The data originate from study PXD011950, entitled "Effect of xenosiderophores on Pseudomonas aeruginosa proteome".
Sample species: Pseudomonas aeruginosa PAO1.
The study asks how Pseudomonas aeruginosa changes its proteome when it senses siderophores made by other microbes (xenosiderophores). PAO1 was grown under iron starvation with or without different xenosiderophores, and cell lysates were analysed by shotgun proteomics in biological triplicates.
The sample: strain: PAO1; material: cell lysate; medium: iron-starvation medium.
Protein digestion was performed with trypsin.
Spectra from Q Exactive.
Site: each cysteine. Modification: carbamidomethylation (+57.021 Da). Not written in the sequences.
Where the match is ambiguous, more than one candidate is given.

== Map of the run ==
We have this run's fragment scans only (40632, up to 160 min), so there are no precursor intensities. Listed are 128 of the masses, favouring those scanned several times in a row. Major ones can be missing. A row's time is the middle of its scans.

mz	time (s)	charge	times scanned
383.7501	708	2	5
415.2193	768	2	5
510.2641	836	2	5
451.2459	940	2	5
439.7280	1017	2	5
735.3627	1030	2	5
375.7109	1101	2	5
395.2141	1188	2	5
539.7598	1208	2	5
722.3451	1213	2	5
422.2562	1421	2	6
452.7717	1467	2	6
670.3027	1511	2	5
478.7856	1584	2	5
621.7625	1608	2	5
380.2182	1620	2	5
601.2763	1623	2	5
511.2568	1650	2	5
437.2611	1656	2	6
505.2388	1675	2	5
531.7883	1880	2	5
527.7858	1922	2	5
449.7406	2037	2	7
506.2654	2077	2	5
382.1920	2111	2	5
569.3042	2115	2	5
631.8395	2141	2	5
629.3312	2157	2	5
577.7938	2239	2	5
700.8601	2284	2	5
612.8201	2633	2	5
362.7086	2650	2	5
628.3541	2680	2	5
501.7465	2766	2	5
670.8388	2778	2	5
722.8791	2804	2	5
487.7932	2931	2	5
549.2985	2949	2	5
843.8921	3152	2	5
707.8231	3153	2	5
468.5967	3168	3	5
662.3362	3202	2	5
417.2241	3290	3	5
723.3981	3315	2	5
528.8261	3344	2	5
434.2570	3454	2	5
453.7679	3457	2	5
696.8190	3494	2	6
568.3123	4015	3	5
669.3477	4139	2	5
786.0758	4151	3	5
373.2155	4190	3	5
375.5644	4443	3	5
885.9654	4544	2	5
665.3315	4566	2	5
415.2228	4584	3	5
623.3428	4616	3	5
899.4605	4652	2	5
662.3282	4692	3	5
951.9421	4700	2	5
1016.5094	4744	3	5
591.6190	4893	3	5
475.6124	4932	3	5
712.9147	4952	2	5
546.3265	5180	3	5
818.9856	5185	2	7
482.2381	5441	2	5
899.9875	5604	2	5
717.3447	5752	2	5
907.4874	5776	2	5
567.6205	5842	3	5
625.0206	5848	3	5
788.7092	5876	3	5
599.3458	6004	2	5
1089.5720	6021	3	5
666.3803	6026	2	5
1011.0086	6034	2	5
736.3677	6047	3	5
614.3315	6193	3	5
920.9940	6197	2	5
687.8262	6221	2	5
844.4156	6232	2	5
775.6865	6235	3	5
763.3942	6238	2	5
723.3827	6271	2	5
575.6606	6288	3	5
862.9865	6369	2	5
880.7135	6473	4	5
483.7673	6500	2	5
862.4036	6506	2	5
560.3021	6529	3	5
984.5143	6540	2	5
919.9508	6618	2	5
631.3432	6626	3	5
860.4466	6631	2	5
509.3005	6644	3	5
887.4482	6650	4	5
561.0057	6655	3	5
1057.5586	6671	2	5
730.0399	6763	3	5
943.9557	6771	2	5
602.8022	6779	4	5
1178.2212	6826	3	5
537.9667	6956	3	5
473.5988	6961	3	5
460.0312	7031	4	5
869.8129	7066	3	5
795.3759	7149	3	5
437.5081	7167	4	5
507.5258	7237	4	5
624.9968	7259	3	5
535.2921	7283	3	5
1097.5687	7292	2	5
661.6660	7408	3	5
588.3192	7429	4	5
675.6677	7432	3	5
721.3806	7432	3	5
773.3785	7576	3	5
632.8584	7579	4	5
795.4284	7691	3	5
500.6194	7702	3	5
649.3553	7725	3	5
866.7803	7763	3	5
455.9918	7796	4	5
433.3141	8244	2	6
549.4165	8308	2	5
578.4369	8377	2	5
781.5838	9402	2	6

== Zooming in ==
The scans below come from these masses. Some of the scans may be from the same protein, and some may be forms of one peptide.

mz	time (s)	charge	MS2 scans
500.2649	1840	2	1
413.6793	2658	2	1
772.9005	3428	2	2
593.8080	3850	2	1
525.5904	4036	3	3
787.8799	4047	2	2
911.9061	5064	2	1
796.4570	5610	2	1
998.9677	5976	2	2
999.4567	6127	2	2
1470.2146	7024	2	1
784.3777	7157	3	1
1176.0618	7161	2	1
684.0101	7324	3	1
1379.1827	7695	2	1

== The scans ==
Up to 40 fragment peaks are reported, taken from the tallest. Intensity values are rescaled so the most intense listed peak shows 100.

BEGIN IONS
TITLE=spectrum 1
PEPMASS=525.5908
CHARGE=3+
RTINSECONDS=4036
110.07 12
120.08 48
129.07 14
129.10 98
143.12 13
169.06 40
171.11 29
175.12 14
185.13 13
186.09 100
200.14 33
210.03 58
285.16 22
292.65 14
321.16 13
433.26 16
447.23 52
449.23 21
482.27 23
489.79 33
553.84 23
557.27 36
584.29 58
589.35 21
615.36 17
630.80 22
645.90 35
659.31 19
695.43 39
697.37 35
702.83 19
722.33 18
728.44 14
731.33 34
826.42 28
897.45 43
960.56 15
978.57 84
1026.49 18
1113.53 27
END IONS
Interpretation: IGSGFSEAELHGNTR
Est. probability: 99%
Other candidates: nothing close
Protein: Methyl-accepting chemotaxis protein PctB (pctB, Q9HW91)
Ions assigned:
ion	m/z
imm H	110.07
imm F	120.08
a2	143.12
b2	171.11
y1	175.12
y5++	292.65
y4	447.23
y8++	449.23
y10++	557.27
y5	584.29
y11++	630.80
y12++	659.31
y6	697.37
y13++	702.83
y14-H2O++	722.33
y14++	731.33
y7	826.42
y8	897.45
y10	1113.53

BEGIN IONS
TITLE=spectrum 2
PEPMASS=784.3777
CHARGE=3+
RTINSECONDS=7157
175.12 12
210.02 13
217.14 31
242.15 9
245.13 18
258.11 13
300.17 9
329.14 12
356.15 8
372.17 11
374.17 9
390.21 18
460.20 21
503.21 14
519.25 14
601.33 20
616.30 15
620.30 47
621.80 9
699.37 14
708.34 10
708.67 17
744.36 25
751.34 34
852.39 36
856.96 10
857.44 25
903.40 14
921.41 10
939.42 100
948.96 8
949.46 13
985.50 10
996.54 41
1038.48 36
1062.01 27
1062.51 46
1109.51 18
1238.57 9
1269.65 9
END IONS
Interpretation: MIEELQIGAQEAVSTMTESQR
Est. probability: 99%
Other candidates: nothing close
Protein: Methyl-accepting chemotaxis protein PctB (pctB, Q9HW91)
Ions assigned:
ion	m/z
y1	175.12
a2	217.14
internal LQ	242.15
b2	245.13
internal QE	258.11
internal AQE	329.14
internal IEE	372.17
b3	374.17
y3	390.21
b4	503.21
y4	519.25
b5	616.30
y5	620.30
b6	744.36
y6	751.34
y7	852.39
b7	857.44
y8-H2O	921.41
y8	939.42
b9	985.50
y9	1038.48
y10	1109.51
y11	1238.57

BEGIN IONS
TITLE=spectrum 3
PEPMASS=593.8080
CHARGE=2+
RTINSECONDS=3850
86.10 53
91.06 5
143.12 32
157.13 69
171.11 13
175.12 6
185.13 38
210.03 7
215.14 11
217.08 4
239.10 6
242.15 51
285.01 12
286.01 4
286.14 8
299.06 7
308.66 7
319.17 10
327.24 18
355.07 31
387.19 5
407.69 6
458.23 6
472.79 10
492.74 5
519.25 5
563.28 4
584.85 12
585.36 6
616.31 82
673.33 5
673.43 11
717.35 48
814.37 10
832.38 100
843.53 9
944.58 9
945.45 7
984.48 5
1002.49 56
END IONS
Interpretation: ALGIDTPAESGR
Est. probability: 99%
Other candidates: nothing close
Protein: tRNA-modifying protein YgfZ (ALP65_02765, A0A3M5D844)
Ions assigned:
ion	m/z
imm L/I	86.10
internal LG-CO	143.12
a2	157.13
internal LG	171.11
y1	175.12
b2	185.13
internal DT	217.08
b3	242.15
internal GID	286.14
y6++	308.66
y3	319.17
internal GIDT	387.19
y8-H2O++	407.69
y10-H2O++	492.74
y5	519.25
y6	616.31
y7	717.35
y8-H2O	814.37
y8	832.38
y10-H2O	984.48
y10	1002.49

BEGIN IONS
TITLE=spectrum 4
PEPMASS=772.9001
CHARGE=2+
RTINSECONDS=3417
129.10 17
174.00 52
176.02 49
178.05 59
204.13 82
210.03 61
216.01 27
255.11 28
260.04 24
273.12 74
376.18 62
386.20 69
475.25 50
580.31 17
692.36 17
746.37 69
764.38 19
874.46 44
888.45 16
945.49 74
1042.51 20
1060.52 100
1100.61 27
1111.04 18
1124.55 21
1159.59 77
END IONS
Interpretation: GSQLVDAKGDVVGDGK
Est. probability: 99%
Other candidates: nothing close
Protein: WG repeat-containing protein (PA3716, Q9HXS5)
Ions assigned:
ion	m/z
y1-H2O	129.10
y2	204.13
b3-H2O	255.11
b3	273.12
y4	376.18
b4	386.20
y5	475.25
y12++	580.31
y14-NH3++	692.36
y8	746.37
precursor-NH3++	764.38
y9	874.46
y10	945.49
y11-H2O	1042.51
y11	1060.52
y12	1159.59

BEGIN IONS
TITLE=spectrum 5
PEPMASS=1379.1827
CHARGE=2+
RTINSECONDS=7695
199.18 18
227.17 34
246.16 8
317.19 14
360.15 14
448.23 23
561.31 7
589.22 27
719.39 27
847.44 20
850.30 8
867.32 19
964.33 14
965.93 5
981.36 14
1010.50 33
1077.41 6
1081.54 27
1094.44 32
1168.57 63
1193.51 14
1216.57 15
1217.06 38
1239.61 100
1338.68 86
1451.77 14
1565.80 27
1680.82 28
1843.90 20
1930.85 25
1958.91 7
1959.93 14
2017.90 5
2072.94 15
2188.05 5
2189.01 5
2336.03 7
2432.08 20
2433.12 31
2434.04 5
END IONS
Interpretation: LLVPFDNDYDNIVASAYQGTLMAAR
Est. probability: 99%
Other candidates: nothing close
Protein: WG repeat-containing protein (PA3716, Q9HXS5)
Ions assigned:
ion	m/z
a2	199.18
b2	227.17
y2	246.16
y3	317.19
internal PFD	360.15
y4	448.23
y5	561.31
internal PFDND	589.22
y7	719.39
y8	847.44
y9	1010.50
y10	1081.54
y11	1168.57
y22++	1216.57
y22++ M+1	1217.06
y12	1239.61
y13	1338.68
y14	1451.77
y15	1565.80
y16	1680.82
y17	1843.90
y18	1958.91
y19	2072.94
y22	2432.08

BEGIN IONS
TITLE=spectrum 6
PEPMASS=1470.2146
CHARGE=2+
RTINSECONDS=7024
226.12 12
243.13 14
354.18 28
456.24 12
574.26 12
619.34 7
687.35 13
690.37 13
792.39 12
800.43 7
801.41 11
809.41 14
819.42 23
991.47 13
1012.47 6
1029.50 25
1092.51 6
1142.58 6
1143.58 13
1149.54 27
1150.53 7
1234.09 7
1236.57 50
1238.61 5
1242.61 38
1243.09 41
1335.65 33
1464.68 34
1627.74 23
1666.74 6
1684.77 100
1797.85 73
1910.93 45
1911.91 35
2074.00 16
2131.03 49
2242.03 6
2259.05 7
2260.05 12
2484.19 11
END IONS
Interpretation: LEVNPQQGYILGYEVSGTGDEATETLR
Est. probability: 99%
Other candidates: nothing close
Protein: WG repeat-containing protein (PA3716, Q9HXS5)
Ions assigned:
ion	m/z
internal PQ	226.12
b2	243.13
internal PQQ	354.18
b4	456.24
internal PQQGY	574.26
y5	619.34
internal PQQGYI	687.35
y6	690.37
b7-NH3	792.39
y7-H2O	801.41
b7	809.41
y7	819.42
y9	991.47
b9-NH3	1012.47
b9	1029.50
y10	1092.51
b10	1142.58
y11	1149.54
y23-NH3++	1234.09
y12	1236.57
y23++	1242.61
y13	1335.65
y14	1464.68
y15	1627.74
y16-H2O	1666.74
y16	1684.77
y17	1797.85
y18	1910.93
y19	2074.00
y20	2131.03
y21-NH3	2242.03
y21	2259.05
y21 M+1	2260.05
y23	2484.19

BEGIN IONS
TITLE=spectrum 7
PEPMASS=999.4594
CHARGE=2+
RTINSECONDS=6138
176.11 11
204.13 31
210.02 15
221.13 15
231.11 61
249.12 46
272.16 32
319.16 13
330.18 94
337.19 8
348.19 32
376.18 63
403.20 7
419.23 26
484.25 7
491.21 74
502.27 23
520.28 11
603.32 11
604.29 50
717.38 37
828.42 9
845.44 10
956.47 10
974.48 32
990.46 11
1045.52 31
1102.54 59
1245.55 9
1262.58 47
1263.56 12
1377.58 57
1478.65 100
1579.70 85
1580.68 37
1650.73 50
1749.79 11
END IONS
Interpretation: FTVATTDCGAEQLLDGN[Deamidated]GK
Est. probability: 99%
Other candidates: nothing close
Protein: WG repeat-containing protein (PA3716, Q9HXS5)
Ions assigned:
ion	m/z
y2	204.13
a2	221.13
b2-H2O	231.11
b2	249.12
internal TVA	272.16
y3	319.16
b3-H2O	330.18
b3	348.19
y4	376.18
b4	419.23
y5	491.21
b5-H2O	502.27
b5	520.28
b6-H2O	603.32
y6	604.29
y7	717.38
y8-NH3	828.42
y8	845.44
y9-H2O	956.47
y9	974.48
precursor-H2O++	990.46
y10	1045.52
y11	1102.54
y12-NH3	1245.55
y12	1262.58
y13	1377.58
y14	1478.65
y15	1579.70
y16	1650.73
y17	1749.79

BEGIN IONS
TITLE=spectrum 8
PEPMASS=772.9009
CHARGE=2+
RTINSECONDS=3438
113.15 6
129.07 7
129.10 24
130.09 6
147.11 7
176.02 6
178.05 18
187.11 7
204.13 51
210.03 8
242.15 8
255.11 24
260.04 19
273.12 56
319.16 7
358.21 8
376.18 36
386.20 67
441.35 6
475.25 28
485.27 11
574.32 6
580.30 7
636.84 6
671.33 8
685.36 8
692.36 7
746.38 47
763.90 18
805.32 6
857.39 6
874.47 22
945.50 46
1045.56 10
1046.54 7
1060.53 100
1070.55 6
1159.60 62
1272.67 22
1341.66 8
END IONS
The same precursor as scan 4 and at about the same time. The peaks in common include that scan's y4, y5, y8, y9, y10, y11, y12 and y12++.
Interpretation: GSQLVDAKGDVVGDGK
Est. probability: 99%
Other candidates: nothing close
Protein: WG repeat-containing protein (PA3716, Q9HXS5)
Ions assigned:
ion	m/z
y1-H2O	129.10
y1-NH3	130.09
y1	147.11
y2-NH3	187.11
y2	204.13
internal QL	242.15
b3-H2O	255.11
b3	273.12
y3	319.16
a4	358.21
y4	376.18
b4	386.20
y5	475.25
b5	485.27
y6	574.32
y12++	580.30
y13++	636.84
b7	671.33
y14-NH3++	692.36
y8	746.38
precursor-H2O++	763.90
y9	874.47
y10	945.50
y11	1060.53
b11	1070.55
y12	1159.60
y13	1272.67
b14	1341.66

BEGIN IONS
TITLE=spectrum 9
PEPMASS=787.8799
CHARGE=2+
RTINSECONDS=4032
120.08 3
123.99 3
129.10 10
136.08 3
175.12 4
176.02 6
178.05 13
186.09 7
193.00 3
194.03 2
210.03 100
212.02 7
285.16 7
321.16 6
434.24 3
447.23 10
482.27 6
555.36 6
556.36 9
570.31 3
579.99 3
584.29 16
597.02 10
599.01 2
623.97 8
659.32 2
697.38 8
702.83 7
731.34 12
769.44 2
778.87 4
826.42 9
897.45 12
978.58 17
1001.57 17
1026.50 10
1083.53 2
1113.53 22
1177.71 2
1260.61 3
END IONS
The same neutral mass as scan 1, in a different charge state and at about the same time. Recurring here: scan 1's y5, y6, y7, y8, y10, y12++, y13++ and y14++.
Interpretation: IGSGFSEAELHGNTR
Est. probability: 99%
Other candidates: nothing close
Protein: Methyl-accepting chemotaxis protein PctB (pctB, Q9HW91)
Ions assigned:
ion	m/z
imm F	120.08
y1	175.12
y4	447.23
y5	584.29
y12++	659.32
y6	697.38
y13++	702.83
y14++	731.34
precursor-H2O++	778.87
y7	826.42
y8	897.45
y9	1026.50
y10	1113.53
y11	1260.61

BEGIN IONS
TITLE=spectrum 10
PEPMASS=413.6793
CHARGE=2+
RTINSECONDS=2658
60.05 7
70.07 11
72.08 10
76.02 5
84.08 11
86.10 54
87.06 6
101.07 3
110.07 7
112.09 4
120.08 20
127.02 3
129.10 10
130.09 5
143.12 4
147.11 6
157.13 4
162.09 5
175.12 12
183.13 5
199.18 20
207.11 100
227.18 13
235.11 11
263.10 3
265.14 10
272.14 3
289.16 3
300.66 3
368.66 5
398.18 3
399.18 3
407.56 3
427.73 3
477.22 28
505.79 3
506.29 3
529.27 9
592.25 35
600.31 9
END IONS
Interpretation: SFDGMNR
Est. probability: 98%
Other candidates: nothing close
Protein: SPOR domain-containing protein (PA3110, Q9HZA9)
Ions assigned:
ion	m/z
a1	60.05
imm N	87.06
imm R-NH3	112.09
imm F	120.08
y1	175.12
a2	207.11
b2	235.11
internal FD	263.10
y2-NH3	272.14
y2	289.16
y4	477.22
y5	592.25

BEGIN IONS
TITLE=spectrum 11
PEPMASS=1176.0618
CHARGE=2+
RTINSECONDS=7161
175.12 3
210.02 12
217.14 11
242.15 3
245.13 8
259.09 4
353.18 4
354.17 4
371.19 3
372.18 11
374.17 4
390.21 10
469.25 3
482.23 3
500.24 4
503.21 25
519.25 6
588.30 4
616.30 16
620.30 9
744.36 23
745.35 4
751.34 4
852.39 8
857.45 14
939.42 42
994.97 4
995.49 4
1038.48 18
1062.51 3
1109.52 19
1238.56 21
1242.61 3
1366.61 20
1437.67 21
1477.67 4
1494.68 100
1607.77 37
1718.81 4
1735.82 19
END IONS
Same neutral mass as scan 2, at another charge and at about the same time. Shared peaks include scan 2's y4, y5, y6, y7, y8, y9, y10 and y11.
Interpretation: MIEELQIGAQEAVSTMTESQR
Est. probability: 99%
Other candidates: nothing close
Protein: Methyl-accepting chemotaxis protein PctB (pctB, Q9HW91)
Ions assigned:
ion	m/z
y1	175.12
a2	217.14
internal LQ	242.15
b2	245.13
internal EE	259.09
internal ELQ-H2O	353.18
internal IEE-H2O	354.17
internal ELQ	371.19
internal IEE	372.18
b3	374.17
y3	390.21
internal EELQ	500.24
b4	503.21
y4	519.25
a5	588.30
b5	616.30
y5	620.30
b6	744.36
y6	751.34
y7	852.39
b7	857.45
y8	939.42
y9	1038.48
y10	1109.52
y11	1238.56
b11	1242.61
y12	1366.61
y13	1437.67
y14	1494.68
y15	1607.77
y16-NH3	1718.81
y16	1735.82

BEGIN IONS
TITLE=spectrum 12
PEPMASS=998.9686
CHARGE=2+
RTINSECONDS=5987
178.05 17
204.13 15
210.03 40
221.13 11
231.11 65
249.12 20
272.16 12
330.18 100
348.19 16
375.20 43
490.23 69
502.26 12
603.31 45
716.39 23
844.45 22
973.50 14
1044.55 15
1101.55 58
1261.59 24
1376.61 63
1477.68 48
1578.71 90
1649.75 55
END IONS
Against scan 7, the neutral mass is about 0.98 Da lighter. Recurring here: scan 7's b2, b3 and y2. Shifted by that mass: scan 7's y4 to 375.20, y5 to 490.23, y6 to 603.31, y7 to 716.39, y8 to 844.45.
Interpretation: FTVATTDCGAEQLLDGNGK
Est. probability: 99%
Other candidates: nothing close
Protein: WG repeat-containing protein (PA3716, Q9HXS5)
Ions assigned:
ion	m/z
y2	204.13
a2	221.13
b2-H2O	231.11
b2	249.12
internal TVA	272.16
b3-H2O	330.18
b3	348.19
y4	375.20
y5	490.23
b5-H2O	502.26
y6	603.31
y7	716.39
y8	844.45
y9	973.50
y11	1101.55
y12	1261.59
y13	1376.61
y15	1578.71
y16	1649.75

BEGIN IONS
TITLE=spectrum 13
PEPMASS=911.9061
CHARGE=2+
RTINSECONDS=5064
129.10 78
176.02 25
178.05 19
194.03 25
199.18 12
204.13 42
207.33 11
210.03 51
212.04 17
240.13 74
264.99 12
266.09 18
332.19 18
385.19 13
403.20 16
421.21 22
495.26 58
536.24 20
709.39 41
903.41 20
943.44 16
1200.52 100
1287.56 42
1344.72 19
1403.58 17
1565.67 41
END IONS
Interpretation: EKYDSPCGYLDYQGK
Est. probability: 99%
Other candidates: nothing close
Protein: WG repeat-containing protein (PA3716, Q9HXS5)
Ions assigned:
ion	m/z
y1-H2O	129.10
y2	204.13
b2-H2O	240.13
y3	332.19
b3-H2O	403.20
b3	421.21
y4	495.26
b4	536.24
y8	943.44
y10	1200.52
y11	1287.56
y13	1565.67

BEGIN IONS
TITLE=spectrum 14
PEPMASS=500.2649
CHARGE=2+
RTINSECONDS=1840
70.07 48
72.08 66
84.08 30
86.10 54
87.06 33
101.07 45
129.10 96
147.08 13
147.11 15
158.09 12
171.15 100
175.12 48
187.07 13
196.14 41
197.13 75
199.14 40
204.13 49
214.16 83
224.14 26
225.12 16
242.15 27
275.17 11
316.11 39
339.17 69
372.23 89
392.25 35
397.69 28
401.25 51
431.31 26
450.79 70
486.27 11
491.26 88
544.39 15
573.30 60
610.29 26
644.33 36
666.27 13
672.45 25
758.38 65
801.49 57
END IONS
Interpretation: QLNASNPAGK
Est. probability: 99%
Other candidates: nothing close
Protein: GST N-terminal domain-containing protein (PA0467, Q9I651)
Ions assigned:
ion	m/z
imm P	70.07
imm K-NH3	84.08
imm L/I	86.10
imm N	87.06
a1	101.07
y1-H2O	129.10
y1	147.11
y2	204.13
a2	214.16
b2-H2O	224.14
b2-NH3	225.12
b2	242.15
y3	275.17
b3-NH3	339.17
y4	372.23
y5	486.27
precursor-H2O++	491.26
y6	573.30
b6-H2O	610.29
y7	644.33
y8	758.38

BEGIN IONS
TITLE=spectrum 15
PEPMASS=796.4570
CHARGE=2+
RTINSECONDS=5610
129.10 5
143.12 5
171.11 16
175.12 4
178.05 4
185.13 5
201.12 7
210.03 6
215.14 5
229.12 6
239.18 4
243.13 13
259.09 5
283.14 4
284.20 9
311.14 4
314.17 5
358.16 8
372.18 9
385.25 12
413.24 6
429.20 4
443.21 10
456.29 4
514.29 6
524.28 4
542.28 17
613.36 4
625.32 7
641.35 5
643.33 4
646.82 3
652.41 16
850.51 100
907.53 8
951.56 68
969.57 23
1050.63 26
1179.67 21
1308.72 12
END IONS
Interpretation: VALEEVTPTPVAPIR
Est. probability: 99%
Other candidates: nothing close
Protein: GST N-terminal domain-containing protein (PA0467, Q9I651)
Ions assigned:
ion	m/z
a2	143.12
b2	171.11
y1	175.12
internal AL	185.13
internal VT	201.12
internal LE-CO	215.14
internal EV	229.12
internal LE	243.13
internal EE	259.09
b3	284.20
internal ALE	314.17
internal EEV	358.16
internal LEE	372.18
y3	385.25
b4	413.24
internal ALEE	443.21
y4	456.29
a5	514.29
b5-H2O	524.28
b5	542.28
b6	641.35
y6	652.41
y8	850.51
y9	951.56
y10	1050.63
y11	1179.67
y12	1308.72

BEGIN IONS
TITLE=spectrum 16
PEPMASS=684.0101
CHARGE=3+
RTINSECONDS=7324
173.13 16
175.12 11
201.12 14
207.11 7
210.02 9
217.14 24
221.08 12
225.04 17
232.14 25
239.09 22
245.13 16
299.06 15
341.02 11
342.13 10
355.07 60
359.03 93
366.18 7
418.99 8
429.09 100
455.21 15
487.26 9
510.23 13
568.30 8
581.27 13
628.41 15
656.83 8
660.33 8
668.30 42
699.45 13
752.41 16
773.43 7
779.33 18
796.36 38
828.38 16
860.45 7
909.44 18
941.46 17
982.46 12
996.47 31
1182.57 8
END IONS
Interpretation: MLLEPDELISIQSAYDGR
Est. probability: 99%
Other candidates: nothing close
Protein: WG repeat-containing protein (PA3716, Q9HXS5)
Ions assigned:
ion	m/z
y1	175.12
a2	217.14
y2	232.14
b2	245.13
internal EPD	342.13
internal LEPD	455.21
b4	487.26
y4	510.23
y5	581.27
y6	668.30
y7-NH3	779.33
y7	796.36
b7	828.38
y8	909.44
b8	941.46
y9	996.47

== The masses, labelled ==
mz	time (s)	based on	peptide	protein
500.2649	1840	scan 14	QLNASNPAGK	GST N-terminal domain-containing protein (Q9I651)
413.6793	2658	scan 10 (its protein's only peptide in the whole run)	SFDGMNR	SPOR domain-containing protein (Q9HZA9) (rests on one peptide)
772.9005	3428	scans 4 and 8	GSQLVDAKGDVVGDGK	WG repeat-containing protein (Q9HXS5)
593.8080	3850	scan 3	ALGIDTPAESGR	tRNA-modifying protein YgfZ (A0A3M5D844)
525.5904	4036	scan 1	IGSGFSEAELHGNTR	pctB
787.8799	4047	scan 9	IGSGFSEAELHGNTR	pctB
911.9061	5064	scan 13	EKYDSPCGYLDYQGK	WG repeat-containing protein (Q9HXS5)
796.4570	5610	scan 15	VALEEVTPTPVAPIR	GST N-terminal domain-containing protein (Q9I651)
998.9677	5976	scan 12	FTVATTDCGAEQLLDGNGK	WG repeat-containing protein (Q9HXS5)
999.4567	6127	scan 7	FTVATTDCGAEQLLDGN[Deamidated]GK	WG repeat-containing protein (Q9HXS5)
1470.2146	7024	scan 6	LEVNPQQGYILGYEVSGTGDEATETLR	WG repeat-containing protein (Q9HXS5)
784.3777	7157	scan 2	MIEELQIGAQEAVSTMTESQR	pctB
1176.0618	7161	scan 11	MIEELQIGAQEAVSTMTESQR	pctB
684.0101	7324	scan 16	MLLEPDELISIQSAYDGR	WG repeat-containing protein (Q9HXS5)
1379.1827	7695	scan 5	LLVPFDNDYDNIVASAYQGTLMAAR	WG repeat-containing protein (Q9HXS5)

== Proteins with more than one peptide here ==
- Scans 1, 2, 9 and 11: 2 peptides of Methyl-accepting chemotaxis protein PctB (pctB, Q9HW91). These scans cover residues 227-241 and 518-538 of its 629 residues.
- Scans 4, 5, 6, 7, 8, 12, 13 and 16: 6 peptides of WG repeat-containing protein (PA3716, Q9HXS5). These scans cover residues 67-91, 238-253, 270-284, 425-442, 474-500 and 511-529 of its 568 residues.
- Scans 14 and 15: 2 peptides of GST N-terminal domain-containing protein (PA0467, Q9I651). These scans cover residues 32-56 of its 206 residues.